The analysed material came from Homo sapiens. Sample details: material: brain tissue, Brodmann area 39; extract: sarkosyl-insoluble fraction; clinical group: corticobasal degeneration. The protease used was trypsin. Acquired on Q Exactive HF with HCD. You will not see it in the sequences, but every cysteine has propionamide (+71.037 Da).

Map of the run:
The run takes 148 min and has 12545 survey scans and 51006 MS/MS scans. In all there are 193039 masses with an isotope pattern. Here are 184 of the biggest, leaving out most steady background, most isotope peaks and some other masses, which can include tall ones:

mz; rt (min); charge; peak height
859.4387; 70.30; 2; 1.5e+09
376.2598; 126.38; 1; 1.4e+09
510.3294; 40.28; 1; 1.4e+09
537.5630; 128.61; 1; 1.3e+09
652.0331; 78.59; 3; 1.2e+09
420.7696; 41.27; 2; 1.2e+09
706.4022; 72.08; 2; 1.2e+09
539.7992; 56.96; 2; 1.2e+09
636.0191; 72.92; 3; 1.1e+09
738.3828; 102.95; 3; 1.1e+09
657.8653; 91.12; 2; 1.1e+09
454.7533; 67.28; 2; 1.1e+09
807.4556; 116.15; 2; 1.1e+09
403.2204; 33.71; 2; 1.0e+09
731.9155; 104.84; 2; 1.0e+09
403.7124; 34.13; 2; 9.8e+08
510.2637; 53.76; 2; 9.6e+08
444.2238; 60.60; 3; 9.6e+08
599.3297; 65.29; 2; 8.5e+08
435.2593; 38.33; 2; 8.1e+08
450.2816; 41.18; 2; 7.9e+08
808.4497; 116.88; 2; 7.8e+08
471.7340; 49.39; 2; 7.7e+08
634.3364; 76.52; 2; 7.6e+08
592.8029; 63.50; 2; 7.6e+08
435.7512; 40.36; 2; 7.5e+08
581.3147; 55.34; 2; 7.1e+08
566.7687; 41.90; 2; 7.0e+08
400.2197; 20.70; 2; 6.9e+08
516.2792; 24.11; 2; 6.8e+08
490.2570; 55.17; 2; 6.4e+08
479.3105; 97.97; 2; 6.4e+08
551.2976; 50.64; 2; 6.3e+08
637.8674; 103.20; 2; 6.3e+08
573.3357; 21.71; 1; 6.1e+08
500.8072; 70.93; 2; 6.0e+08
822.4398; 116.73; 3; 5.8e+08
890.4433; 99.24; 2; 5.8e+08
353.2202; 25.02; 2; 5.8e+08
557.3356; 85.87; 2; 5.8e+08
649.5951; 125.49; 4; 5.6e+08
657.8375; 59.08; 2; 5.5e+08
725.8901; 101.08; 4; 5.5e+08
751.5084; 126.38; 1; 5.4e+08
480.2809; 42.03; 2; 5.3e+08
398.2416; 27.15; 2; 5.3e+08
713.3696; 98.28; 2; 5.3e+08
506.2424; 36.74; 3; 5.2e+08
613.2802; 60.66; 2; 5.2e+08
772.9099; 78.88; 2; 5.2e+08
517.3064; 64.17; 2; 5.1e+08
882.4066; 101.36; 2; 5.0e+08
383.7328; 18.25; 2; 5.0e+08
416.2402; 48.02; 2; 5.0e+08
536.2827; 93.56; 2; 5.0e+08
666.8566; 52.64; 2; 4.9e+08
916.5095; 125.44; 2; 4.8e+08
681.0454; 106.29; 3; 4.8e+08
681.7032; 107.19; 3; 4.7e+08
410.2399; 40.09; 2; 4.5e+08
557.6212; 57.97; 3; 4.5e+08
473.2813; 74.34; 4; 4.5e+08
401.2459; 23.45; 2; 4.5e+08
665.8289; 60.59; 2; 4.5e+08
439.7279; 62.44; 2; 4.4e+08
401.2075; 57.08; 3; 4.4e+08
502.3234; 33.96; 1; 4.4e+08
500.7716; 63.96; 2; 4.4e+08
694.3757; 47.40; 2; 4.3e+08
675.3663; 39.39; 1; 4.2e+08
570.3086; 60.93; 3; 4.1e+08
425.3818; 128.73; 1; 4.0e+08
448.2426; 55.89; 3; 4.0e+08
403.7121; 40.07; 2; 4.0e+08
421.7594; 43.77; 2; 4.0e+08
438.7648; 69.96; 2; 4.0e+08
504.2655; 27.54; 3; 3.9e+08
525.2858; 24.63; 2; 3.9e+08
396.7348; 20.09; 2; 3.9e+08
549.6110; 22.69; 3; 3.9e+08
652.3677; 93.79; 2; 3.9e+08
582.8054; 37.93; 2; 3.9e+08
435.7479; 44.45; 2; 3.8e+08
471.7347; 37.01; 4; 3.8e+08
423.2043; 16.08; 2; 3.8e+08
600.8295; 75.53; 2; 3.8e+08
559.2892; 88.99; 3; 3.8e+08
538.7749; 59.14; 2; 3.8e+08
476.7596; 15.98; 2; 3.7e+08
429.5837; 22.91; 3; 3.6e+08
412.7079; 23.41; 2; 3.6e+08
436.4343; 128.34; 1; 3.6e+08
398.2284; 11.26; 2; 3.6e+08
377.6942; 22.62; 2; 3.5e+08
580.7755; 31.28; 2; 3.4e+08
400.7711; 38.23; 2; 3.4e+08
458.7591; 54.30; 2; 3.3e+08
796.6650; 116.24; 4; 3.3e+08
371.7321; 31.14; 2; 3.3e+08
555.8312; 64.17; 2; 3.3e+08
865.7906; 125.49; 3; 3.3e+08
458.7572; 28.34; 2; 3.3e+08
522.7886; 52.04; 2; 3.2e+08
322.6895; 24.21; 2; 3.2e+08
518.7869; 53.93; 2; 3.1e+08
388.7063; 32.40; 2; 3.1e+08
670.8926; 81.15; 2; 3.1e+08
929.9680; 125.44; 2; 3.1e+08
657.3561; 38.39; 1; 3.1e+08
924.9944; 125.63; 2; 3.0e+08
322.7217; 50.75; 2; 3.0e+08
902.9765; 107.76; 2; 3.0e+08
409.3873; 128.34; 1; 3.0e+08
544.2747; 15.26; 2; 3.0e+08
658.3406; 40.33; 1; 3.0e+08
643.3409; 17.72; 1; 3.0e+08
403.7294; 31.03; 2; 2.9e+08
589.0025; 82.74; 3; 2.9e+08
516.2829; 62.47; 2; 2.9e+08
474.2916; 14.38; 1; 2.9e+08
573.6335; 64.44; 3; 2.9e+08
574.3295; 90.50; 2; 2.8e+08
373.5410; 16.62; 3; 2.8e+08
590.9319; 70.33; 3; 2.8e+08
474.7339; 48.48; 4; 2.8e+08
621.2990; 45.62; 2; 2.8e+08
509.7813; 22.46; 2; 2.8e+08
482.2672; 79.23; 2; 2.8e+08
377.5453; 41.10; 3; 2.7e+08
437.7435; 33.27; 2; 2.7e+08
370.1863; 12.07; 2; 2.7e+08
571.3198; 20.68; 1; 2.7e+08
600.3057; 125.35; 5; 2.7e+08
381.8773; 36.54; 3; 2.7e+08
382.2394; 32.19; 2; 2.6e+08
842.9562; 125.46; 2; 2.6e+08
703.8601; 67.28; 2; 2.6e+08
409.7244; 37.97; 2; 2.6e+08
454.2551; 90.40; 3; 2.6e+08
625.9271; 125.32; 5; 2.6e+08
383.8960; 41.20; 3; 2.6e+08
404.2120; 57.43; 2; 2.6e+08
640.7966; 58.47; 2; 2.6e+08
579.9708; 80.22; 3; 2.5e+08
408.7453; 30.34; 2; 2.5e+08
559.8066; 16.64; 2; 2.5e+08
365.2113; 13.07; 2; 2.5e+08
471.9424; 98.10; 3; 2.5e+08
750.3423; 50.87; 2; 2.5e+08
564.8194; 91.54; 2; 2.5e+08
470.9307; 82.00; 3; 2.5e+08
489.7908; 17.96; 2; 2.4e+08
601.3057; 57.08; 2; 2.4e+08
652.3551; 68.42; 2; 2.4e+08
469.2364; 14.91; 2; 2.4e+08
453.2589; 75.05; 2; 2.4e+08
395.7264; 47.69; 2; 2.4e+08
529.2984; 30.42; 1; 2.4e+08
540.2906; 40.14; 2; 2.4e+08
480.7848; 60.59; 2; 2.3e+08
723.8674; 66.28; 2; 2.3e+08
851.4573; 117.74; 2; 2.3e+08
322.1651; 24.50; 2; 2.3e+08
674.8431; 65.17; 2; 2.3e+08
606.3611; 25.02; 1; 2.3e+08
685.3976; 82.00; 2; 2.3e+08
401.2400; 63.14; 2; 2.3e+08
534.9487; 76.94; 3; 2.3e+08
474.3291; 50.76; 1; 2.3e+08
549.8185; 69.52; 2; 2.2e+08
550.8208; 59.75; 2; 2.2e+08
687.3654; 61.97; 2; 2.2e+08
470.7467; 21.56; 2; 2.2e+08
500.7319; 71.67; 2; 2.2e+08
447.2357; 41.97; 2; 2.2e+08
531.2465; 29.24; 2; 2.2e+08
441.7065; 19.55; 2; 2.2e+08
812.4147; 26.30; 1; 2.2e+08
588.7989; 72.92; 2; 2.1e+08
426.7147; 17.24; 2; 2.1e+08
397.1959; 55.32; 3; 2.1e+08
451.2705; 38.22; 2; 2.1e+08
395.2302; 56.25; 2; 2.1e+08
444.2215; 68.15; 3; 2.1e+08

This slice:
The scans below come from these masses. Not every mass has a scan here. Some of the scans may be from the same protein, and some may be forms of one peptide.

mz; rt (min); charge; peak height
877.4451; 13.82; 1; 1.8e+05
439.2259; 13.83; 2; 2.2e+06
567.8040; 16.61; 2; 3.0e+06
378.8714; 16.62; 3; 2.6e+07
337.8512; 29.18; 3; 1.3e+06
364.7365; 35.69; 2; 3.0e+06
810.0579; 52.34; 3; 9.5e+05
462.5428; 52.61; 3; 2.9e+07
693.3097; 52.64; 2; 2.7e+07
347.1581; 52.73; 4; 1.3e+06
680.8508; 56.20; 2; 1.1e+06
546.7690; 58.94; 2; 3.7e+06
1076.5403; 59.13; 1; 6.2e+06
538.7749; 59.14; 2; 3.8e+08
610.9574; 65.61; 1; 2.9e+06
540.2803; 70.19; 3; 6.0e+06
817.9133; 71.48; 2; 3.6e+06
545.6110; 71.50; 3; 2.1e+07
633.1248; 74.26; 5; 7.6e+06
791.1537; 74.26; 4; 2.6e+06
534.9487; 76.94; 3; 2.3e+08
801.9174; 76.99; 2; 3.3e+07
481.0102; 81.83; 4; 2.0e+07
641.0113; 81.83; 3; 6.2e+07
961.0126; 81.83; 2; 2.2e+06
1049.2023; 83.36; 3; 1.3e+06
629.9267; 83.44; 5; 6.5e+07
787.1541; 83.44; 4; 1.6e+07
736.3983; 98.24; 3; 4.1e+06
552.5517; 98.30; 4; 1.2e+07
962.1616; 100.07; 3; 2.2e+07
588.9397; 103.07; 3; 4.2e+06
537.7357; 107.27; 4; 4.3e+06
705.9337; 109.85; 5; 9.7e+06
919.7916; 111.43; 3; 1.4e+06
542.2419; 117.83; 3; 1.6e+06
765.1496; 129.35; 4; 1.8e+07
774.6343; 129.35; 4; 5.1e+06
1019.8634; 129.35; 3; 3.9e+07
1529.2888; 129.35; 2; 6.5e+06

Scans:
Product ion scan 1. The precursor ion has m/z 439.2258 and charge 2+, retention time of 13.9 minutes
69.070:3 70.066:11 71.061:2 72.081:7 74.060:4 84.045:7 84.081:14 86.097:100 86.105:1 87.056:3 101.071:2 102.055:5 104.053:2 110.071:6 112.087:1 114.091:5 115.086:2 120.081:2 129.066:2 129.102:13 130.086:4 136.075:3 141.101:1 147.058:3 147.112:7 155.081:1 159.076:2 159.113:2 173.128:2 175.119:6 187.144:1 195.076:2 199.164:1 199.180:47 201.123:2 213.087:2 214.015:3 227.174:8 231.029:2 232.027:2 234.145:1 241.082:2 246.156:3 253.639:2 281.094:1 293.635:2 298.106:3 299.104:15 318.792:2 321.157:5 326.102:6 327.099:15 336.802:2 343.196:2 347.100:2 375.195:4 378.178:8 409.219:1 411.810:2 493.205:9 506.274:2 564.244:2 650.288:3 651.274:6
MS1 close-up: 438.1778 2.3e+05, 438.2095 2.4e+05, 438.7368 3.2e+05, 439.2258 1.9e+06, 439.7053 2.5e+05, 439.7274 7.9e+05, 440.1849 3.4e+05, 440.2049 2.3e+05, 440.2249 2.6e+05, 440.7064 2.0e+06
Putative peptide: IISAN(deam)GCK, probability 0.99
From: Sodium/potassium-transporting ATPase subunit alpha-1 (ATP1A1, P05023)
Marked peaks: 147.112: y1 +K | 321.157: y2 +C | 378.178: y3 +G | 493.205: y4 +N(deam) | 564.244: y5 +A | 651.274: y6 +S | 227.174: b2 +II | 129.102: y1-H2O | 130.086: y1-NH3 | 199.180: a2 | 159.076: internal-SA | 173.128: internal-IS-CO | 201.123: internal-IS | 347.100: internal-N(deam)GC | 84.081: imm K-NH3 | 86.097: imm L/I

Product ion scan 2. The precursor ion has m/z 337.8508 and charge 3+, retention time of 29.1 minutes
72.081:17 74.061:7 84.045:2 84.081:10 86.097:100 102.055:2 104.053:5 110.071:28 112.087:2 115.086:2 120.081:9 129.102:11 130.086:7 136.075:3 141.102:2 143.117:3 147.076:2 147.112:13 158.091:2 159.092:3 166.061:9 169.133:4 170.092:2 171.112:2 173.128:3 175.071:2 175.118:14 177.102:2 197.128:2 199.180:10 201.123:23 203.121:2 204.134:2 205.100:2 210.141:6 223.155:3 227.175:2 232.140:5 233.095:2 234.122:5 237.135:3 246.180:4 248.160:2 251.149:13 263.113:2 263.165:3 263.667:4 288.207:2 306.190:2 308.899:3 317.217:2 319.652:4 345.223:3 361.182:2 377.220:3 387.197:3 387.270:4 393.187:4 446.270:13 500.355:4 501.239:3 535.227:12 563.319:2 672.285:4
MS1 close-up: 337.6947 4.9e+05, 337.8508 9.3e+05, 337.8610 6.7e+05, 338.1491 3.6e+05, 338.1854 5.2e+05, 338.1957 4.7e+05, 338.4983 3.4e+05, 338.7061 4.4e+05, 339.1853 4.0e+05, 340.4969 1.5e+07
Putative peptide: LLLHCEGR, probability 0.99
From: Cell adhesion molecule 3 (CADM3, Q8N126)
Marked peaks: 175.118: y1 +R | 232.140: y2 +G | 361.182: y3 +E | 535.227: y4 +C | 672.285: y5 +H | 393.187: y6(2+) +L | 227.175: b2 +LL | 158.091: y1-NH3 | 199.180: a2 | 223.155: internal-LH-CO | 251.149: internal-LH | 84.045: imm E-H2O | 86.097: imm L/I | 102.055: imm E | 110.071: imm H | 112.087: imm R-NH3

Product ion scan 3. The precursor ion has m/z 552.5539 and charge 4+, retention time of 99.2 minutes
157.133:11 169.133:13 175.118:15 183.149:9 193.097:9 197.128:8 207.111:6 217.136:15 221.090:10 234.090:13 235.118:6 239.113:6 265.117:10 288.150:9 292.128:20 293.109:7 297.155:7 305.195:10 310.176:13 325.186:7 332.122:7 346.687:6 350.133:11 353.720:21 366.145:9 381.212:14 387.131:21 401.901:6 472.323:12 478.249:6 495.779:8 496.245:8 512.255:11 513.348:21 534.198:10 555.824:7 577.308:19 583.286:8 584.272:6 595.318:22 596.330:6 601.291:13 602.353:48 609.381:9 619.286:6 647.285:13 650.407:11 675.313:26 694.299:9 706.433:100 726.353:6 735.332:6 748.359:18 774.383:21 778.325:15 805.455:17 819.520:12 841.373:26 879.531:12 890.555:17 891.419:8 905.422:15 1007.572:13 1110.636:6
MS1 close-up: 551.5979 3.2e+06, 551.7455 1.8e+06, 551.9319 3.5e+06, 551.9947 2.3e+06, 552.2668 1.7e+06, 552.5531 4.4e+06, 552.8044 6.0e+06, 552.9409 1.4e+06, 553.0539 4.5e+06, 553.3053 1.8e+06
Putative peptide: MIPCDFLIPVQTQHPIRK, probability 0.90
From: Glucose-6-phosphate isomerase (GPI, P06744)
Marked peaks: 513.348: y4 | 650.407: y5 +H | 1007.572: y8 +QTQ | 602.353: y10(2+) +PV | 401.901: y10(3+) | 778.325: b6 | 891.419: b7 +L | 495.779: y8-NH3(2+) | 706.433: y12-H2O(2+) | 217.136: a2 | 325.186: internal-PVQ | 387.131: internal-PCD | 534.198: internal-PCDF | 647.285: internal-PCDFL

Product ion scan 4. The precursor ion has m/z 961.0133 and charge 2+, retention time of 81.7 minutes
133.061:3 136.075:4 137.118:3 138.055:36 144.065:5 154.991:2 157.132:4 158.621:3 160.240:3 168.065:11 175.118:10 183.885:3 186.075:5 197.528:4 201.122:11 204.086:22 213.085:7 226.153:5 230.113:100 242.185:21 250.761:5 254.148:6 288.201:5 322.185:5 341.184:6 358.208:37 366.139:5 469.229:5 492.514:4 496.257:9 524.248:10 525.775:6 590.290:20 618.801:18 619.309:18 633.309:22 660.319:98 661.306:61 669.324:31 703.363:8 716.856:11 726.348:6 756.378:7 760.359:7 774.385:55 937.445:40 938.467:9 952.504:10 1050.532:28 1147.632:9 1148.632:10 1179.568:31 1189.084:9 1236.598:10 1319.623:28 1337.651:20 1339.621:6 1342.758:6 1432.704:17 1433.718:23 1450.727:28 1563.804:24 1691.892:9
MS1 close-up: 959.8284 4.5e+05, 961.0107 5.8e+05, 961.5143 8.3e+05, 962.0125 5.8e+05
Putative peptide: ALSDHHIYLEGTLLKPN, probability 0.99
From: Fructose-bisphosphate aldolase A (ALDOA, P04075)
Marked peaks: 133.061: y1 +N | 230.113: y2 +P | 358.208: y3 +K | 1147.632: y10 | 524.248: b5 | 661.306: b6 +H | 774.385: b7 +I | 937.445: b8 +Y | 469.229: b8(2+) | 1050.532: b9 +L | 525.775: b9(2+) | 1179.568: b10 +E | 590.290: b10(2+) | 1236.598: b11 +G | 618.801: b11(2+) | 1337.651: b12 +T | 669.324: b12(2+) | 1450.727: b13 +L | 1563.804: b14 +L | 1691.892: b15 +K | 213.085: y2-NH3 | 341.184: y3-NH3 | 254.148: b3-H2O | 756.378: b7-H2O | 1319.623: b12-H2O | 660.319: b12-H2O(2+) | 1432.704: b13-H2O | 716.856: b13-H2O(2+) | 157.132: a2 | 633.309: a6 | 952.504: precursor-NH3(2+) | 201.122: internal-LS | 226.153: internal-KP | 242.185: internal-LK | 136.075: imm Y | 1148.632: y10 isotope | 1433.718: b13-H2O isotope

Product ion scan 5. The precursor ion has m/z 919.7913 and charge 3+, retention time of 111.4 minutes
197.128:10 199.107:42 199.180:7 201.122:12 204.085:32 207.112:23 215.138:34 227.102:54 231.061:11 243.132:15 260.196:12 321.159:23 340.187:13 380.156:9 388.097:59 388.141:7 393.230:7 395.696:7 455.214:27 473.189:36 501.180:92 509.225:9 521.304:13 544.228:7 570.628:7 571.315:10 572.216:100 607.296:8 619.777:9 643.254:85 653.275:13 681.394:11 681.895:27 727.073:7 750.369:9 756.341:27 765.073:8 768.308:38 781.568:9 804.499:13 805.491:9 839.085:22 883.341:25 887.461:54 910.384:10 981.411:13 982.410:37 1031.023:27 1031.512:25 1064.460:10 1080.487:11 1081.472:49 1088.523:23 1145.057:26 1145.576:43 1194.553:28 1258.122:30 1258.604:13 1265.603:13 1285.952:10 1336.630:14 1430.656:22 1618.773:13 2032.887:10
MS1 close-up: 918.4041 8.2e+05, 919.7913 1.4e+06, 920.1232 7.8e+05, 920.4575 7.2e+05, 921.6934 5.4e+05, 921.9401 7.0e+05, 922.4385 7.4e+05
Putative peptide: IEPELDGSAQVTSHDASTN(deam)GLINFIK, probability 0.85
From: Glucose-6-phosphate isomerase (GPI, P06744)
Marked peaks: 260.196: y2 +IK | 521.304: y4 +NF | 804.499: y7 +GLI | 1031.023: y20(2+) | 1088.523: y21(2+) +D | 1145.057: y22(2+) +L | 1258.122: y24(2+) +PE | 243.132: b2 +IE | 340.187: b3 +P | 750.369: y14-H2O(2+) | 215.138: a2

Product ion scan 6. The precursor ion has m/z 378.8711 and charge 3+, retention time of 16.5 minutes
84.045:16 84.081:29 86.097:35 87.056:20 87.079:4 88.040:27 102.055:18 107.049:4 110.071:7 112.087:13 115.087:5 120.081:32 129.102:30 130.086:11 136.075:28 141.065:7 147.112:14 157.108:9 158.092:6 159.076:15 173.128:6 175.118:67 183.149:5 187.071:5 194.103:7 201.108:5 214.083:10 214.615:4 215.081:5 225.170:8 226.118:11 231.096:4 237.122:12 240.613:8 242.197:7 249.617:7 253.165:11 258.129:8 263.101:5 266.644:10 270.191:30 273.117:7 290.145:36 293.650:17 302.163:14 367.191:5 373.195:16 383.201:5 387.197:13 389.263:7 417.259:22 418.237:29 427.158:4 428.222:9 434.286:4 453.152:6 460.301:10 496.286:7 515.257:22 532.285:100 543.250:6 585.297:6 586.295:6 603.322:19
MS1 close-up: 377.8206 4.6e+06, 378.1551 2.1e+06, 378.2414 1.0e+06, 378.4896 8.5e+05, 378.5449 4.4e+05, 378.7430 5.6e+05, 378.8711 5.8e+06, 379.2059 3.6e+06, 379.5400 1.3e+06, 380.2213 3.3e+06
Putative peptide: RLFDANKDR, probability 0.99
From: Glucose-6-phosphate isomerase (GPI, P06744)
Marked peaks: 175.118: y1 +R | 290.145: y2 +D | 418.237: y3 +K | 270.191: b2 +RL | 417.259: b3 +F | 532.285: b4 +D | 266.644: b4(2+) | 603.322: b5 +A | 302.163: b5(2+) | 157.108: y1-H2O | 158.092: y1-NH3 | 273.117: y2-NH3 | 201.108: y3-NH3(2+) | 258.129: y4-NH3(2+) | 253.165: b2-NH3 | 515.257: b4-NH3 | 586.295: b5-NH3 | 293.650: b5-NH3(2+) | 242.197: a2 | 389.263: a3 | 373.195: precursor-NH3(3+) | 159.076: internal-DA-CO | 187.071: internal-DA | 263.101: internal-FD | 84.081: imm K-NH3 | 86.097: imm L/I | 87.056: imm N | 88.040: imm D | 112.087: imm R-NH3 | 120.081: imm F

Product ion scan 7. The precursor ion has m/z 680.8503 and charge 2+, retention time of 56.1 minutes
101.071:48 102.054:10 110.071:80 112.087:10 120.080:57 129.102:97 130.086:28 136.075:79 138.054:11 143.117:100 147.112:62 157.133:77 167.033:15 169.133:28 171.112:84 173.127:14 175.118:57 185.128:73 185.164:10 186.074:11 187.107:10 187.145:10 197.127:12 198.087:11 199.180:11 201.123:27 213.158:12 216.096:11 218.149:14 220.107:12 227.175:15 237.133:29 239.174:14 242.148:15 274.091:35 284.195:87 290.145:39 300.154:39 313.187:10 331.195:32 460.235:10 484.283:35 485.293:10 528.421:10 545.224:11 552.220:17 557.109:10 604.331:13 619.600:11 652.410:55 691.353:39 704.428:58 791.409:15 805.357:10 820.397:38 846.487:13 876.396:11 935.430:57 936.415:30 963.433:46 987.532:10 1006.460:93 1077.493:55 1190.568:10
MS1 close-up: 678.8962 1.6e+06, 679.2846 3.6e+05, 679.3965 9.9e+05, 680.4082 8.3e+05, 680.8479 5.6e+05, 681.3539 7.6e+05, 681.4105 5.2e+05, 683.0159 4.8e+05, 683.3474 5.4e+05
Putative peptide: GILAADESTGS(fo)IAK, probability 0.60 or GILAADEST(fo)GSIAK, probability 0.25
Localization is not certain.
From: Fructose-bisphosphate aldolase A (ALDOA, P04075)
Marked peaks for the first candidate: 147.112: y1 +K | 218.149: y2 +A | 604.331: y6 | 691.353: y7 +S | 820.397: y8 +E | 935.430: y9 +D | 1006.460: y10 +A | 1077.493: y11 +A | 1190.568: y12 +L | 171.112: b2 +GI | 284.195: b3 +L | 129.102: y1-H2O | 130.086: y1-NH3 | 201.123: y2-NH3 | 143.117: a2 | 300.154: internal-S(fo)IA | 102.054: imm E

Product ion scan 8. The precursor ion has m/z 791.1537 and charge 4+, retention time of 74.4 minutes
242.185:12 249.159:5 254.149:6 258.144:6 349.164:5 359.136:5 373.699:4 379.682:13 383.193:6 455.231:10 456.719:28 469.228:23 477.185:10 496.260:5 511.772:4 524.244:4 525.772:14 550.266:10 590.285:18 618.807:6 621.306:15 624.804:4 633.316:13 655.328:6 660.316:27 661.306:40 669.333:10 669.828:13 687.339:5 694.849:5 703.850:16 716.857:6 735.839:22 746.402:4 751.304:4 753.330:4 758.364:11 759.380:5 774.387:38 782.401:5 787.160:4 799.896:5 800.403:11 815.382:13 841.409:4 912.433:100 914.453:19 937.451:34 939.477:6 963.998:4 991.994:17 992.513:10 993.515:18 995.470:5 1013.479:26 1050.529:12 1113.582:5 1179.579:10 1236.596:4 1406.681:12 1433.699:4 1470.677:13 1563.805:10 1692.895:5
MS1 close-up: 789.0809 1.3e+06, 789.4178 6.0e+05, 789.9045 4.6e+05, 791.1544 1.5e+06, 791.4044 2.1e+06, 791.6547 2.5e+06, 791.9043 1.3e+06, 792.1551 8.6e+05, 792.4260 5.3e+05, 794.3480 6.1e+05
Relative to scan 4, this peptide measures about 1240.57 Da heavier. The peaks in common include that scan's b9, b9(2+), b10, b10(2+), b11, b11(2+), b12(2+) and b14. Shifted by that mass: scan 4's y2 to 1470.677 (y13 here).
Putative peptide: ALSDHHIYLEGTLLKPNM(ox)VTPGHACTQK, probability 0.99
From: Fructose-bisphosphate aldolase A (ALDOA, P04075)
Marked peaks: 550.266: y4 | 621.306: y5 +A | 758.364: y6 +H | 379.682: y6(2+) | 815.382: y7 +G | 912.433: y8 +P | 456.719: y8(2+) | 1013.479: y9 +T | 1470.677: y13 | 735.839: y13(2+) | 799.896: y14(2+) +K | 991.994: y18(2+) | 524.244: b5 | 661.306: b6 +H | 774.387: b7 +I | 937.451: b8 +Y | 469.228: b8(2+) | 1050.529: b9 +L | 525.772: b9(2+) | 1179.579: b10 +E | 590.285: b10(2+) | 1236.596: b11 +G | 618.807: b11(2+) | 669.333: b12(2+) +T | 1563.805: b14 +LL | 782.401: b14(2+) | 258.144: y2-NH3 | 995.470: y9-H2O | 1406.681: y13-CH4SO | 254.149: b3-H2O | 660.316: b12-H2O(2+) | 716.857: b13-H2O(2+) | 242.185: internal-LK | 359.136: internal-PNM(ox) | 477.185: internal-SDHH | 669.828: b12(2+) isotope

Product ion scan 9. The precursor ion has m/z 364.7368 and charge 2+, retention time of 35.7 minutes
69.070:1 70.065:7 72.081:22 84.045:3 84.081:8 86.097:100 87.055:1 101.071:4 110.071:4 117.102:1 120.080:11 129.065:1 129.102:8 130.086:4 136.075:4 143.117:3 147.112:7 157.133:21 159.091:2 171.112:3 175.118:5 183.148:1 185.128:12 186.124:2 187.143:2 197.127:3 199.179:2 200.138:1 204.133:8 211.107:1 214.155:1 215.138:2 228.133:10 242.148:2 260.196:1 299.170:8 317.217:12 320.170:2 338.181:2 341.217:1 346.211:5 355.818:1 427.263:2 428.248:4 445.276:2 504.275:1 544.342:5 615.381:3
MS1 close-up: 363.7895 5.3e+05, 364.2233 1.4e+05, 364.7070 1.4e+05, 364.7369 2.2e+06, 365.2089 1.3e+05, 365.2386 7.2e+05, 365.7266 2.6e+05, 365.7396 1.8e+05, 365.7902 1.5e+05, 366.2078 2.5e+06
Putative peptide: LAVQIGK, probability 0.99
From: Plasma membrane calcium-transporting ATPase 1 (ATP2B1, P20020) (or a close relative)
Marked peaks: 147.112: y1 +K | 204.133: y2 +G | 317.217: y3 +I | 445.276: y4 +Q | 544.342: y5 +V | 615.381: y6 +A | 185.128: b2 +LA | 129.102: y1-H2O | 130.086: y1-NH3 | 186.124: y2-H2O | 427.263: y4-H2O | 428.248: y4-NH3 | 157.133: a2 | 143.117: internal-AV-CO | 171.112: internal-AV | 200.138: internal-VQ-CO | 214.155: internal-QI-CO | 228.133: internal-VQ | 242.148: internal-QI | 299.170: internal-AVQ | 341.217: internal-VQI | 72.081: imm V | 84.045: imm Q-NH3 | 84.081: imm K-NH3 | 86.097: imm L/I | 101.071: imm Q

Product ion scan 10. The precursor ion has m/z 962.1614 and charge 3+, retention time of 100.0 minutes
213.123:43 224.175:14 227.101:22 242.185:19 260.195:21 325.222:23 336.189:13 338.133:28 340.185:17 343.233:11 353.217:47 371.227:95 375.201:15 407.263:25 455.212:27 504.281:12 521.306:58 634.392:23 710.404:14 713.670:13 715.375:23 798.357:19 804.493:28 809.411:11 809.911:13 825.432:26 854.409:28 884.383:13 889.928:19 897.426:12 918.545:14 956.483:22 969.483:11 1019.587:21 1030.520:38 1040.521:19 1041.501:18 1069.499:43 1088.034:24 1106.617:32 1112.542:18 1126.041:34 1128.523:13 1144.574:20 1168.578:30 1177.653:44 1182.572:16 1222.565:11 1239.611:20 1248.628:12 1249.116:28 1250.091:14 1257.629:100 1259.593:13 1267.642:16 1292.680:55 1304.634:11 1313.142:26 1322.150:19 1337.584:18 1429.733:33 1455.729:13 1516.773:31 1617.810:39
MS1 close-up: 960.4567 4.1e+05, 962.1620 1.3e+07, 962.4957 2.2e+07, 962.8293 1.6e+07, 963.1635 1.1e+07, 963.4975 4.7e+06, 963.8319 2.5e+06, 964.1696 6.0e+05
Relative to scan 5, the neutral mass is about 127.11 Da heavier. Shared peaks include that scan's y2, y4 and y7.
Putative peptide: KIEPELDGSAQVTSHDASTNGLINFIK, probability 0.99
From: Glucose-6-phosphate isomerase (GPI, P06744)
Marked peaks: 260.195: y2 +IK | 407.263: y3 +F | 521.306: y4 +N | 634.392: y5 +I | 804.493: y7 +GL | 918.545: y8 +N | 1019.587: y9 +T | 1106.617: y10 +S | 1177.653: y11 +A | 1292.680: y12 +D | 1429.733: y13 +H | 715.375: y13(2+) | 1516.773: y14 +S | 1617.810: y15 +T | 809.411: y15(2+) | 1030.520: y20(2+) | 1088.034: y21(2+) +D | 1144.574: y22(2+) +L | 1257.629: y24(2+) +PE | 1322.150: y25(2+) +E | 242.185: b2 +KI | 371.227: b3 +E | 710.404: b6 +PEL | 825.432: b7 +D | 969.483: b9 +GS | 1040.521: b10 +A | 1168.578: b11 +Q | 1267.642: b12 +V | 1455.729: b14 +TS | 854.409: b16(2+) +HD | 889.928: b17(2+) +A | 1069.499: b21(2+) | 1126.041: b22(2+) +L | 1182.572: b23(2+) +I | 1239.611: b24(2+) +N | 1313.142: b25(2+) +F | 504.281: y4-NH3 | 1248.628: y24-H2O(2+) | 1249.116: y24-NH3(2+) | 224.175: b2-H2O | 353.217: b3-H2O | 1304.634: b25-NH3(2+) | 343.233: a3 | 956.483: precursor-NH3(3+) | 227.101: internal-EP | 340.185: internal-IEP | 375.201: internal-INF | 455.212: internal-PELD | 809.911: y15(2+) isotope

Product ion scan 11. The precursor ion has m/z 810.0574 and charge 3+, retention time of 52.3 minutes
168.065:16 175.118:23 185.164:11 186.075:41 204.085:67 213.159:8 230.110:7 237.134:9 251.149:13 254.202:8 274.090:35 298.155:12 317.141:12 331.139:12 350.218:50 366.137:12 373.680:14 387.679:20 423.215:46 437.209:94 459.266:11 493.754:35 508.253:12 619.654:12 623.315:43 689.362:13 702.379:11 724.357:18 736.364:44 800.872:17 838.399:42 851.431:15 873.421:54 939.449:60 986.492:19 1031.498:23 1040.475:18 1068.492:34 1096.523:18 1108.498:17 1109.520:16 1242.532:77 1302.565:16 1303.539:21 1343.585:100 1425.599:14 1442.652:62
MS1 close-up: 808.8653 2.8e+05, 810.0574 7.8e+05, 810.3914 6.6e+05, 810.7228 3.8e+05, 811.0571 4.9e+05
Putative peptide: VLHEAEGHIVTCETNTGEVYR, probability 0.99
From: Small nuclear ribonucleoprotein Sm D3 (SNRPD3, P62318)
Marked peaks: 175.118: y1 +R | 623.315: y5 | 724.357: y6 +T | 838.399: y7 +N | 939.449: y8 +T | 1068.492: y9 +E | 1242.532: y10 +C | 1343.585: y11 +T | 1442.652: y12 +V | 1108.498: y19(2+) | 213.159: b2 +VL | 350.218: b3 +H | 736.364: b7 | 873.421: b8 +H | 437.209: b8(2+) | 986.492: b9 +I | 493.754: b9(2+) | 185.164: a2 | 251.149: internal-LH

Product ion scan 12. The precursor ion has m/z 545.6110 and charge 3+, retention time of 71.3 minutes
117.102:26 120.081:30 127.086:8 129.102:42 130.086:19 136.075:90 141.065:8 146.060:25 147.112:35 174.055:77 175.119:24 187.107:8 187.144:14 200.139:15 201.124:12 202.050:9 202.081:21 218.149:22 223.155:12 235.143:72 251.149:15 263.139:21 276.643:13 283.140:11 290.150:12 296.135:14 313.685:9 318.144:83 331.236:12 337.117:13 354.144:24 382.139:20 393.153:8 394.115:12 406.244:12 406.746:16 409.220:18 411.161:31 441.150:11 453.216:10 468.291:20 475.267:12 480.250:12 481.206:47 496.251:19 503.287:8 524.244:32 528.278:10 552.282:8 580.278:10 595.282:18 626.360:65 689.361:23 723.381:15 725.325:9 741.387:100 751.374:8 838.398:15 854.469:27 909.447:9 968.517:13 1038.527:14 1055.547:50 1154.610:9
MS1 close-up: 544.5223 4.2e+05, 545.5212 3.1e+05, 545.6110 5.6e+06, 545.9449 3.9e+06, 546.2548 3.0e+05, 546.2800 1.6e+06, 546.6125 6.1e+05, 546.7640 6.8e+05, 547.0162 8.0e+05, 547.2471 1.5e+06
Putative peptide: VW(diox)YVSNIDGTHIAK, probability 0.90
From: Glucose-6-phosphate isomerase (GPI, P06744)
Marked peaks: 147.112: y1 +K | 218.149: y2 +A | 331.236: y3 +I | 468.291: y4 +H | 626.360: y6 +GT | 313.685: y6(2+) | 741.387: y7 +D | 854.469: y8 +I | 968.517: y9 +N | 1055.547: y10 +S | 528.278: y10(2+) | 1154.610: y11 +V | 318.144: b2 +VW(diox) | 481.206: b3 +Y | 580.278: b4 +V | 129.102: y1-H2O | 130.086: y1-NH3 | 200.139: y2-H2O | 201.124: y2-NH3 | 723.381: y7-H2O | 1038.527: y10-NH3 | 290.150: a2 | 453.216: a3 | 552.282: a4 | 187.107: internal-VS | 202.081: internal-SN | 223.155: internal-HI-CO | 235.143: internal-YV-CO | 251.149: internal-HI | 263.139: internal-YV | 296.135: internal-GTH | 354.144: internal-W(diox)Y-CO | 382.139: internal-W(diox)Y | 409.220: internal-GTHI | 411.161: internal-DGTH | 136.075: imm Y

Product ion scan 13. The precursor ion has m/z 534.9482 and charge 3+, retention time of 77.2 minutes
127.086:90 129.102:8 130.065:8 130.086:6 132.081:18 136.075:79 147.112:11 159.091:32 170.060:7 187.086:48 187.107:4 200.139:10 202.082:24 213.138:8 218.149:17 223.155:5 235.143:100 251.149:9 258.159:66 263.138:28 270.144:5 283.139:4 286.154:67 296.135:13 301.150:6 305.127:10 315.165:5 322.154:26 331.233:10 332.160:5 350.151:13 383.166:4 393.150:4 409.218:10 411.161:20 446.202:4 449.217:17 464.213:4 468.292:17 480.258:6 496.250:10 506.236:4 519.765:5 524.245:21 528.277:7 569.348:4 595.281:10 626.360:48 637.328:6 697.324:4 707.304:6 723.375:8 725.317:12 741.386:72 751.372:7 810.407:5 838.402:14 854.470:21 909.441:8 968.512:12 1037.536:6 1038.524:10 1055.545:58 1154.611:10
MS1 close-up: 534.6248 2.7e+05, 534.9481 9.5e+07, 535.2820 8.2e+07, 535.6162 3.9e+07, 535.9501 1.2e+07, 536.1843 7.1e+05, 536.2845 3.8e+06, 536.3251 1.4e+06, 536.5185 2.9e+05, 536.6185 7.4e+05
Relative to scan 12, the neutral mass is about 31.99 Da lighter. Recurring here: scan 12's y4, y6, y7, y8, y9, y10, y10(2+) and y11. Moved by the same mass: scan 12's b2 to 286.154, b3 to 449.217.
Putative peptide: VWYVSNIDGTHIAK, probability 0.99
From: Glucose-6-phosphate isomerase (GPI, P06744)
Marked peaks: 147.112: y1 +K | 218.149: y2 +A | 331.233: y3 +I | 468.292: y4 +H | 626.360: y6 +GT | 741.386: y7 +D | 854.470: y8 +I | 968.512: y9 +N | 1055.545: y10 +S | 528.277: y10(2+) | 1154.611: y11 +V | 286.154: b2 +VW | 449.217: b3 +Y | 129.102: y1-H2O | 130.086: y1-NH3 | 200.139: y2-H2O | 723.375: y7-H2O | 1037.536: y10-H2O | 1038.524: y10-NH3 | 519.765: y10-NH3(2+) | 258.159: a2 | 187.107: internal-VS | 202.082: internal-SN | 223.155: internal-HI-CO | 235.143: internal-YV-CO | 251.149: internal-HI | 263.138: internal-YV | 283.139: internal-VSN-H2O | 296.135: internal-GTH | 301.150: internal-VSN | 315.165: internal-SNI | 322.154: internal-WY-CO | 350.151: internal-WY | 409.218: internal-GTHI | 411.161: internal-DGTH | 464.213: internal-YVSN | 136.075: imm Y | 159.091: imm W

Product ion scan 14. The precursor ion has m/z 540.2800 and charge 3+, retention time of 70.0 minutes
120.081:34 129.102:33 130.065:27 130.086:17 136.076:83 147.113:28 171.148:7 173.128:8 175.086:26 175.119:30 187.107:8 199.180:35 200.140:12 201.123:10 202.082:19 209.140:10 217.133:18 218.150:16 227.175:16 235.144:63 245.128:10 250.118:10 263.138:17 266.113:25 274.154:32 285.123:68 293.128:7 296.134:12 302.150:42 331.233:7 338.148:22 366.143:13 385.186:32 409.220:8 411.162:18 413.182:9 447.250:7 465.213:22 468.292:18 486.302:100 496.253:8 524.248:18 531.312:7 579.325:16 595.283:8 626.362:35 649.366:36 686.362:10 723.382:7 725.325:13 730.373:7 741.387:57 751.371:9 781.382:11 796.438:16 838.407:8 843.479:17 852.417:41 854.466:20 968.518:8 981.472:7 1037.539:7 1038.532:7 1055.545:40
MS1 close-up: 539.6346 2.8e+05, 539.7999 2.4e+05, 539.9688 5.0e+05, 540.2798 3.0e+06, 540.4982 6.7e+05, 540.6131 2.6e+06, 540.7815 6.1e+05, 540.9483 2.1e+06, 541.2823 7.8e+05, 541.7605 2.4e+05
Compared with scan 13, this peptide measures about 16.00 Da heavier. Recurring here: scan 13's y2, y3, y4, y6, y7, y8, y9 and y10. Moved by the same mass: scan 13's b2 to 302.150, b3 to 465.213.
Putative peptide: VW(ox)YVSNIDGTHIAK, probability 0.75
From: Glucose-6-phosphate isomerase (GPI, P06744), if the peptide is right
Marked peaks: 147.113: y1 +K | 218.150: y2 +A | 331.233: y3 +I | 468.292: y4 +H | 626.362: y6 +GT | 741.387: y7 +D | 854.466: y8 +I | 968.518: y9 +N | 1055.545: y10 +S | 302.150: b2 +VW(ox) | 465.213: b3 +Y | 129.102: y1-H2O | 130.086: y1-NH3 | 200.140: y2-H2O | 201.123: y2-NH3 | 723.382: y7-H2O | 1037.539: y10-H2O | 751.371: y13-H2O(2+) | 274.154: a2 | 296.134: internal-GTH | 409.220: internal-GTHI | 411.162: internal-DGTH | 136.076: imm Y

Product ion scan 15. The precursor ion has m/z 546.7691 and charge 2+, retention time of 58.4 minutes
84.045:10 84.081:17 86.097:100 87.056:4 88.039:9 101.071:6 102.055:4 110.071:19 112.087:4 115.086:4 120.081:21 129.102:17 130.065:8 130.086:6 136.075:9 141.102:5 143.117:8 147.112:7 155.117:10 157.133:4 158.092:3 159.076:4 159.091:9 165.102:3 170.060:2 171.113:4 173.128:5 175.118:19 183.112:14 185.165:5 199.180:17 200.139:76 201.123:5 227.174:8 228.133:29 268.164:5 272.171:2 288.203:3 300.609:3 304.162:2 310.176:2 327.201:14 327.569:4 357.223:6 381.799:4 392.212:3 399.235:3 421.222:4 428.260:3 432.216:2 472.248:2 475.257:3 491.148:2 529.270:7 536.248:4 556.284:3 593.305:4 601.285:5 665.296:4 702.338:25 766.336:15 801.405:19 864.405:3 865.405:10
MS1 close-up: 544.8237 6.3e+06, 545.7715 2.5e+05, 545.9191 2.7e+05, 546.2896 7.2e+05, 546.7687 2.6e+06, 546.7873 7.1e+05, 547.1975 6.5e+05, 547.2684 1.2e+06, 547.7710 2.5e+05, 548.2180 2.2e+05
Putative peptide: NLVTEDVM(ox)R, probability 0.99
From: Glucose-6-phosphate isomerase (GPI, P06744)
Marked peaks: 175.118: y1 +R | 421.222: y3 +VM(ox) | 536.248: y4 +D | 665.296: y5 +E | 766.336: y6 +T | 865.405: y7 +V | 228.133: b2 +NL | 327.201: b3 +V | 158.092: y1-NH3 | 357.223: y3-CH4SO | 472.248: y4-CH4SO | 702.338: y6-CH4SO | 801.405: y7-CH4SO | 310.176: b3-NH3 | 87.056: a1 | 200.139: a2 | 173.128: internal-VT-CO | 183.112: internal-VT-H2O | 201.123: internal-VT | 84.045: imm E-H2O | 86.097: imm L/I | 88.039: imm D | 102.055: imm E | 112.087: imm R-NH3

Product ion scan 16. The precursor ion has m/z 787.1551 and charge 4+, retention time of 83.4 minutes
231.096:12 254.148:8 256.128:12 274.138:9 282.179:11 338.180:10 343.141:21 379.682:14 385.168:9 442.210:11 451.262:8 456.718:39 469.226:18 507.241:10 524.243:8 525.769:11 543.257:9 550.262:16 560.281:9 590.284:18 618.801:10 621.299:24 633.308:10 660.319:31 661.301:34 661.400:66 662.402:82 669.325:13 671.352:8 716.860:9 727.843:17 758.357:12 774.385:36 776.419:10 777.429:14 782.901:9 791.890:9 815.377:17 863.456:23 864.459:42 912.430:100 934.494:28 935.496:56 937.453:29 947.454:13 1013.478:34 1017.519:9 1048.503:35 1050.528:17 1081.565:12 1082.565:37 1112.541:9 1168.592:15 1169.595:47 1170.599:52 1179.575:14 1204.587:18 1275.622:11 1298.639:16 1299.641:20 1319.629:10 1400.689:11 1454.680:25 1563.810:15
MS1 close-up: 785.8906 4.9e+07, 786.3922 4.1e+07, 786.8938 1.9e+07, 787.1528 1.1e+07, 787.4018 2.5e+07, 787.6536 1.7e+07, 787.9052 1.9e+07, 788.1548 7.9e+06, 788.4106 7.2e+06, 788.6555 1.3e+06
Relative to scan 8, the neutral mass is about 15.99 Da lighter. The peaks in common include that scan's y4, y5, y6, y6(2+), y7, y8, y8(2+) and y9. Shifted by that mass, divided by the ion's charge: scan 8's y13 to 1454.680, y13(2+) to 727.843, y14(2+) to 791.890.
Putative peptide: ALSDHHIYLEGTLLKPNMVTPGHACTQK, probability 0.99
From: Fructose-bisphosphate aldolase A (ALDOA, P04075)
Marked peaks: 550.262: y4 | 621.299: y5 +A | 758.357: y6 +H | 379.682: y6(2+) | 815.377: y7 +G | 912.430: y8 +P | 456.718: y8(2+) | 1013.478: y9 +T | 507.241: y9(2+) | 1112.541: y10 +V | 1454.680: y13 +PNM | 727.843: y13(2+) | 791.890: y14(2+) +K | 524.243: b5 | 661.301: b6 +H | 774.385: b7 +I | 937.453: b8 +Y | 469.226: b8(2+) | 1050.528: b9 +L | 525.769: b9(2+) | 1179.575: b10 +E | 590.284: b10(2+) | 618.801: b11(2+) +G | 669.325: b12(2+) +T | 1563.810: b14 +LL | 1017.519: b18(2+) | 254.148: b3-H2O | 1319.629: b12-H2O | 660.319: b12-H2O(2+) | 716.860: b13-H2O(2+) | 633.308: a6 | 256.128: internal-TPG | 343.141: internal-PNM | 442.210: internal-PNMV | 543.257: internal-PNMVT

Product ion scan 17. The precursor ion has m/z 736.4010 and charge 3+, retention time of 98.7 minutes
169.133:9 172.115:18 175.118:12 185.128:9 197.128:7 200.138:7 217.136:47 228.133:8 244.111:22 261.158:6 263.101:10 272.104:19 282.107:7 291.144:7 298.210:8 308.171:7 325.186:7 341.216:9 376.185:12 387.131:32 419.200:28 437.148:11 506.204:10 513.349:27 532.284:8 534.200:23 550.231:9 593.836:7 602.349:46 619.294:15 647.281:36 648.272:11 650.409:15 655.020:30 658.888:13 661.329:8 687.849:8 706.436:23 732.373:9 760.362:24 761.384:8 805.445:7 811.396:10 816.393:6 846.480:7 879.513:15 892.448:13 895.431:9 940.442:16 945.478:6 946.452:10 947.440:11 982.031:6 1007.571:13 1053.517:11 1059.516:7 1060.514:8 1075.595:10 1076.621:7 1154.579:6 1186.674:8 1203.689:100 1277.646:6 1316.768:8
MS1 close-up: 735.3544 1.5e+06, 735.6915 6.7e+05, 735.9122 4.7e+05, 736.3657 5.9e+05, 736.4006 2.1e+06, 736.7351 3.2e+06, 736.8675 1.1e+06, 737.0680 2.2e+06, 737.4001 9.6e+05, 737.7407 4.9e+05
The same neutral mass as scan 3, in a different charge state and at about the same time. The peaks in common include that scan's y4, y5, y8 and y10(2+).
Putative peptide: MIPCDFLIPVQTQHPIRK, probability 0.90
From: Glucose-6-phosphate isomerase (GPI, P06744)
Marked peaks: 513.349: y4 | 650.409: y5 +H | 879.513: y7 +TQ | 1007.571: y8 +Q | 1203.689: y10 +PV | 602.349: y10(2+) | 1316.768: y11 +I | 658.888: y11(2+) | 846.480: y14(2+) +DFL | 982.031: y16(2+) +PC | 655.020: y16(3+) | 200.138: y3-NH3(2+) | 1186.674: y10-NH3 | 593.836: y10-NH3(2+) | 217.136: a2 | 325.186: internal-PVQ | 376.185: internal-DFL | 387.131: internal-PCD | 437.148: internal-CDF | 534.200: internal-PCDF | 550.231: internal-CDFL | 647.281: internal-PCDFL | 760.362: internal-PCDFLI

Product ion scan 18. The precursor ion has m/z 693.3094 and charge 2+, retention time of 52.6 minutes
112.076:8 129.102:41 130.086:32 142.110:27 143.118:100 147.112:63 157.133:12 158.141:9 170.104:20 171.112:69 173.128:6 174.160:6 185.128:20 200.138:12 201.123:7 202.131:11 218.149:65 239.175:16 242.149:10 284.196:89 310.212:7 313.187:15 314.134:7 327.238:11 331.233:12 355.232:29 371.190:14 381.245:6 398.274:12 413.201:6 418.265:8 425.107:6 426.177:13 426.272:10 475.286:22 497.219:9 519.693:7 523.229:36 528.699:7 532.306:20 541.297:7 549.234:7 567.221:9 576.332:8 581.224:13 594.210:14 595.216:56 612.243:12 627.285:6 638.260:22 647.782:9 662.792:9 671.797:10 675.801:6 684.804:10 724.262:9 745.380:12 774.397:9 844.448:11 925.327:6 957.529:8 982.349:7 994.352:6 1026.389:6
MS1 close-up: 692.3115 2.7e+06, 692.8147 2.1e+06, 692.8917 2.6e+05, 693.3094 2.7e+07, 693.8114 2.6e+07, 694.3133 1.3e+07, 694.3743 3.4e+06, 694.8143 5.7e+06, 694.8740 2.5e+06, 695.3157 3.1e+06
Putative peptide: GILAADESTGSIAK, carrying an iron(III) ion in place of three protons (+52.911 Da) at an undetermined site, probability 0.90
From: Fructose-bisphosphate aldolase A (ALDOA, P04075)
Marked peaks: 147.112: y1 +K | 218.149: y2 +A | 331.233: y3 +I | 418.265: y4 +S | 475.286: y5 +G | 576.332: y6 +T | 171.112: b2 +GI | 284.196: b3 +L | 355.232: b4 +A | 426.272: b5 +A | 594.210: b6 +D(fe) | 129.102: y1-H2O | 130.086: y1-NH3 | 200.138: y2-H2O | 201.123: y2-NH3 | 774.397: y8-H2O | 143.118: a2 | 327.238: a4 | 398.274: a5 | 157.133: internal-LA-CO | 185.128: internal-LA

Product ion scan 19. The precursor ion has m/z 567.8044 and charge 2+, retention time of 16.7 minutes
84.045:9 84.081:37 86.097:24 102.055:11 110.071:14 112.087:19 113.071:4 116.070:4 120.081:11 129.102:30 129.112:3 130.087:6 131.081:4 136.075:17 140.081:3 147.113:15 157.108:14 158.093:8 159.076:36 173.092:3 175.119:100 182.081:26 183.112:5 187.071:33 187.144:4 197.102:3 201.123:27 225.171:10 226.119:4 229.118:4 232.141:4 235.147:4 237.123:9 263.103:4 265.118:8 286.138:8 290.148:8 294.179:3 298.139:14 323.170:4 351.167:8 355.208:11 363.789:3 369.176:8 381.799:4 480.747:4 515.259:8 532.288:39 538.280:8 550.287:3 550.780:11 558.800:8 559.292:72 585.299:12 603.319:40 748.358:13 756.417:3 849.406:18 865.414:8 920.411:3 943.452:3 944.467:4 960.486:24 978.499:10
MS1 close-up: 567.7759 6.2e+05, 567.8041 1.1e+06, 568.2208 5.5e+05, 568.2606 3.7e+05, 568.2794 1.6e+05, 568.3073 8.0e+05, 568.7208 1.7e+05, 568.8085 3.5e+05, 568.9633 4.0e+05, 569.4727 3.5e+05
Same neutral mass as scan 6, in a different charge state and at about the same time. Shared peaks include scan 6's b4, b5, y1 and y2.
Putative peptide: RLFDANKDR, probability 0.99
From: Glucose-6-phosphate isomerase (GPI, P06744)
Marked peaks: 175.119: y1 +R | 290.148: y2 +D | 865.414: y7 | 978.499: y8 +L | 532.288: b4 | 603.319: b5 +A | 960.486: b8 +NKD | 480.747: b8(2+) | 157.108: y1-H2O | 158.093: y1-NH3 | 351.167: y6-NH3(2+) | 515.259: b4-NH3 | 129.112: a1 | 558.800: precursor-H2O(2+) | 559.292: precursor-NH3(2+) | 263.103: internal-FD | 84.081: imm K-NH3 | 86.097: imm L/I | 112.087: imm R-NH3 | 120.081: imm F
Probably mixed in: DAVTYTEHAK/2 at m/z 567.77, with 147.113: y1 | 187.071: b2 | 286.138: b3 | 355.208: y3 | 585.299: y5 | 748.358: y6 | 849.406: y7

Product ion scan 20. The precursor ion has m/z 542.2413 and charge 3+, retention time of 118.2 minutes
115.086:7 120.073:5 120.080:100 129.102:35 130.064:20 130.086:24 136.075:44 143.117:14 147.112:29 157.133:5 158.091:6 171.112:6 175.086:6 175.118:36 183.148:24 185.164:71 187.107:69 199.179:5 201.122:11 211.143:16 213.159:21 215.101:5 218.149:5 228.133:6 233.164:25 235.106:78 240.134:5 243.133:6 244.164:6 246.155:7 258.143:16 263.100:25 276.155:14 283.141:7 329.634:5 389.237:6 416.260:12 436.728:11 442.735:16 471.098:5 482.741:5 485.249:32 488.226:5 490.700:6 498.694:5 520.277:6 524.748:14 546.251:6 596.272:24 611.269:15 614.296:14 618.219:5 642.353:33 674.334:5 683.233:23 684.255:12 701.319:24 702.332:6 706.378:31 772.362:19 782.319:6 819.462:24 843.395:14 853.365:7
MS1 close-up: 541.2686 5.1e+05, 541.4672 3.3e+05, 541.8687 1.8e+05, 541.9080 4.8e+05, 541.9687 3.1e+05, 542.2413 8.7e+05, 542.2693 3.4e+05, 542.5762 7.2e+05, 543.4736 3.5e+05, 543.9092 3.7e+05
Putative peptide: no confident match

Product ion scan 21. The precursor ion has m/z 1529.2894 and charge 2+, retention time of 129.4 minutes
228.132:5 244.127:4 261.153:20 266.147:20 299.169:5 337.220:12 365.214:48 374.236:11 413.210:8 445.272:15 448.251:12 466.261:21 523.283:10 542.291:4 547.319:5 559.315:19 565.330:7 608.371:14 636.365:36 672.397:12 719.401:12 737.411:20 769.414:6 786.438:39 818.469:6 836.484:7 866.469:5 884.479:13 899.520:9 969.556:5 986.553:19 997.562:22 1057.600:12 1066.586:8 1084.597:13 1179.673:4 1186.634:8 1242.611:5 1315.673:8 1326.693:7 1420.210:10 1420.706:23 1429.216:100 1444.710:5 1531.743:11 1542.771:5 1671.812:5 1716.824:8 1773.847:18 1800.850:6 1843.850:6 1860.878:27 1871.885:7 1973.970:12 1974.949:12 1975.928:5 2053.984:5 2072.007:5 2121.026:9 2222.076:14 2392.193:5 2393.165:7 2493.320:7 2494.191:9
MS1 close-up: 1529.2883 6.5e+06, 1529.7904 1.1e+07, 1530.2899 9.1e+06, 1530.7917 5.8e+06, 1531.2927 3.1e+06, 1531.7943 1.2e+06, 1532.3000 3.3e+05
Putative peptide: TVPPAVTGITFLSGGQSEEEASINLNAINK, probability 0.99
From: Fructose-bisphosphate aldolase A (ALDOA, P04075)
Marked peaks: 261.153: y2 +NK | 374.236: y3 +I | 445.272: y4 +A | 559.315: y5 +N | 672.397: y6 +L | 786.438: y7 +N | 899.520: y8 +I | 986.553: y9 +S | 1057.600: y10 +A | 1186.634: y11 +E | 1315.673: y12 +E | 1444.710: y13 +E | 1531.743: y14 +S | 1716.824: y16 +GQ | 1773.847: y17 +G | 1860.878: y18 +S | 1973.970: y19 +L | 2121.026: y20 +F | 2222.076: y21 +T | 2392.193: y23 +GI | 1429.216: y28(2+) | 466.261: b5 | 565.330: b6 +V | 836.484: b9 +TGI | 1084.597: b11 +TF | 2072.007: b21 | 244.127: y2-NH3 | 542.291: y5-NH3 | 769.414: y7-NH3 | 1843.850: y18-NH3 | 1420.210: y28-H2O(2+) | 1420.706: y28-NH3(2+) | 448.251: b5-H2O | 547.319: b6-H2O | 818.469: b9-H2O | 1066.586: b11-H2O | 1179.673: b12-H2O | 2053.984: b21-H2O | 228.132: internal-IN | 266.147: internal-PPA | 299.169: internal-LNA | 365.214: internal-VPPA | 413.210: internal-NLNA | 523.283: internal-PPAVTG

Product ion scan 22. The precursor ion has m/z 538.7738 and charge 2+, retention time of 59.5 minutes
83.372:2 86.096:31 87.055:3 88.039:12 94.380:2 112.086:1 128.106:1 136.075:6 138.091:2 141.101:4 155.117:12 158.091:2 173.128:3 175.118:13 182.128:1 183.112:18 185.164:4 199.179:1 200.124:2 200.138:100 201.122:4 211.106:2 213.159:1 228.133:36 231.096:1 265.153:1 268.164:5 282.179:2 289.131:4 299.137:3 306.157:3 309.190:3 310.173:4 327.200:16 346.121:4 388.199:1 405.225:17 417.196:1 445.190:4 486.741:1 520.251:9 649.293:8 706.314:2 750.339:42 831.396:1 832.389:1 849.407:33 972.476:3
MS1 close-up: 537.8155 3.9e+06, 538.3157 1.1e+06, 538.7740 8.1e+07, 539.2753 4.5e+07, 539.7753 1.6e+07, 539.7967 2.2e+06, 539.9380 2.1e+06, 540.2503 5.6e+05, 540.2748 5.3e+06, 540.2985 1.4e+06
Relative to scan 15, the neutral mass is about 15.99 Da lighter. Recurring here: that scan's b2, b3 and y1. Shifted by that mass: that scan's y3 to 405.225, y4 to 520.251, y5 to 649.293, y6 to 750.339, y7 to 849.407.
Putative peptide: NLVTEDVMR, probability 0.99
From: Glucose-6-phosphate isomerase (GPI, P06744)
Marked peaks: 175.118: y1 +R | 306.157: y2 +M | 405.225: y3 +V | 520.251: y4 +D | 649.293: y5 +E | 750.339: y6 +T | 849.407: y7 +V | 228.133: b2 +NL | 327.200: b3 +V | 158.091: y1-NH3 | 289.131: y2-NH3 | 388.199: y3-NH3 | 831.396: y7-H2O | 832.389: y7-NH3 | 211.106: b2-NH3 | 309.190: b3-H2O | 310.173: b3-NH3 | 87.055: a1 | 200.138: a2 | 173.128: internal-VT-CO | 183.112: internal-VT-H2O | 185.164: internal-LV-CO | 201.122: internal-VT | 213.159: internal-LV | 231.096: internal-TE | 346.121: internal-TED | 445.190: internal-VTED | 86.096: imm L/I | 88.039: imm D | 112.086: imm R-NH3

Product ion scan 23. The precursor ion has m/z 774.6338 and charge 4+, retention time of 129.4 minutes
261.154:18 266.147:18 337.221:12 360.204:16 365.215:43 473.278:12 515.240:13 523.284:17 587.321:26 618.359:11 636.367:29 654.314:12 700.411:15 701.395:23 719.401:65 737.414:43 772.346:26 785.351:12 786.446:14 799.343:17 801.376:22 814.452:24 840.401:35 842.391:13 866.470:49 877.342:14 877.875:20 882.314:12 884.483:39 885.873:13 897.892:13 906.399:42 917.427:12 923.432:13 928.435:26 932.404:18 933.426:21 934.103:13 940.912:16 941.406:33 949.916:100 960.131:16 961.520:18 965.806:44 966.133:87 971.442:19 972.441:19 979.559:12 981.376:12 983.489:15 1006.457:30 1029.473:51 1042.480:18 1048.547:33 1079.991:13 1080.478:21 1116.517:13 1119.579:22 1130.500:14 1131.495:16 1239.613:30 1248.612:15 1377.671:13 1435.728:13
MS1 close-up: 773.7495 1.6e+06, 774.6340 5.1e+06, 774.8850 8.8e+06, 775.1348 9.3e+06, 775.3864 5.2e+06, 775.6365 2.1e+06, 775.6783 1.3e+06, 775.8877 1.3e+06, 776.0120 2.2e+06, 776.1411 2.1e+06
Putative peptide: TVPPAVTGITFLSGGQSEEEASINLNAINK + a calcium ion in place of two protons (+37.947 Da) (site open), probability 0.40
From: Fructose-bisphosphate aldolase A (ALDOA, P04075), if the peptide is right
Marked peaks: 261.154: y2 +NK | 786.446: y7 | 785.351: y14(2+) | 906.399: y17(2+) +GGQ | 949.916: y18(2+) +S | 1006.457: y19(2+) +L | 1079.991: y20(2+) +F | 897.892: y17-NH3(2+) | 940.912: y18-H2O(2+) | 941.406: y18-NH3(2+)

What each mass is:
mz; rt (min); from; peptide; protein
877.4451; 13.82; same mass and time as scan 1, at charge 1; IISAN(deam)GCK; ATP1A1
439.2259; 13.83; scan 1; IISAN(deam)GCK; ATP1A1
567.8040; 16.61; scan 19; RLFDANKDR; GPI
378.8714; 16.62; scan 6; RLFDANKDR; GPI
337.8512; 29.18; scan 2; LLLHCEGR; CADM3
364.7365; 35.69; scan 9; LAVQIGK; ATP2B1 (or a close relative)
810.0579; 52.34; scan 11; VLHEAEGHIVTCETNTGEVYR; SNRPD3
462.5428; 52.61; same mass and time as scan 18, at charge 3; GILAADESTGSIAK plus an iron(III) ion in place of three protons (+52.911 Da), site not determined; ALDOA
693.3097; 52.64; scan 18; GILAADESTGSIAK plus an iron(III) ion in place of three protons (+52.911 Da), site not determined; ALDOA
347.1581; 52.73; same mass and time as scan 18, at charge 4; GILAADESTGSIAK and an iron(III) ion in place of three protons (+52.911 Da), position not fixed by the fragments; ALDOA
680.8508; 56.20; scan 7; GILAADESTGS(fo)IAK (site uncertain); ALDOA
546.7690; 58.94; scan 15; NLVTEDVM(ox)R; GPI
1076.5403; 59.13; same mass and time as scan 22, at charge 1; NLVTEDVMR; GPI
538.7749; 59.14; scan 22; NLVTEDVMR; GPI
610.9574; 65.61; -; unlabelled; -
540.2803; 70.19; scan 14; VW(ox)YVSNIDGTHIAK (uncertain); GPI, if the peptide is right
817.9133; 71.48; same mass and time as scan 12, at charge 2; VW(diox)YVSNIDGTHIAK; GPI
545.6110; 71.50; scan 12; VW(diox)YVSNIDGTHIAK; GPI
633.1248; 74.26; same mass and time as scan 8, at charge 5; ALSDHHIYLEGTLLKPNM(ox)VTPGHACTQK; ALDOA
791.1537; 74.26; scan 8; ALSDHHIYLEGTLLKPNM(ox)VTPGHACTQK; ALDOA
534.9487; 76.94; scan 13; VWYVSNIDGTHIAK; GPI
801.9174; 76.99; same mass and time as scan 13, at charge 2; VWYVSNIDGTHIAK; GPI
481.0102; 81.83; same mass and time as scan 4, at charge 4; ALSDHHIYLEGTLLKPN; ALDOA
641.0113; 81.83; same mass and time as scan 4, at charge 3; ALSDHHIYLEGTLLKPN; ALDOA
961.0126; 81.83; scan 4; ALSDHHIYLEGTLLKPN; ALDOA
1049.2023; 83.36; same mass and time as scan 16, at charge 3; ALSDHHIYLEGTLLKPNMVTPGHACTQK; ALDOA
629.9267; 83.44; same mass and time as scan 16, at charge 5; ALSDHHIYLEGTLLKPNMVTPGHACTQK; ALDOA
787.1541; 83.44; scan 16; ALSDHHIYLEGTLLKPNMVTPGHACTQK; ALDOA
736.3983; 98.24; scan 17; MIPCDFLIPVQTQHPIRK; GPI
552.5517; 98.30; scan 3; MIPCDFLIPVQTQHPIRK; GPI
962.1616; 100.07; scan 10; KIEPELDGSAQVTSHDASTNGLINFIK; GPI
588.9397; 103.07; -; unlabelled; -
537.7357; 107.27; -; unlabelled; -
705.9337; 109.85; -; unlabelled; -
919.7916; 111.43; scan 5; IEPELDGSAQVTSHDASTN(deam)GLINFIK; GPI
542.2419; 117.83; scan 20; unlabelled; -
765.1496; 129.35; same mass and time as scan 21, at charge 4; TVPPAVTGITFLSGGQSEEEASINLNAINK; ALDOA
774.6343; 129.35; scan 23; TVPPAVTGITFLSGGQSEEEASINLNAINK and a calcium ion in place of two protons (+37.947 Da), position not fixed by the fragments (only a guess); ALDOA, if the peptide is right
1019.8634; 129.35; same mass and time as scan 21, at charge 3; TVPPAVTGITFLSGGQSEEEASINLNAINK; ALDOA
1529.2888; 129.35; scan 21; TVPPAVTGITFLSGGQSEEEASINLNAINK; ALDOA

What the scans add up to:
- Scans 3, 5, 6, 10, 12, 13, 15, 17, 19 and 22: 6 peptides of Glucose-6-phosphate isomerase (GPI, P06744). These scans cover residues 28-36, 58-66, 181-194, 401-418 and 524-550 of its 558 residues. Scan 14 may belong here too.
- Scans 4, 7, 8, 16, 18 and 21: 4 peptides of Fructose-bisphosphate aldolase A (ALDOA, P04075). These scans cover residues 29-42, 216-243 and 260-289 of its 364 residues. Scan 23 may belong here too.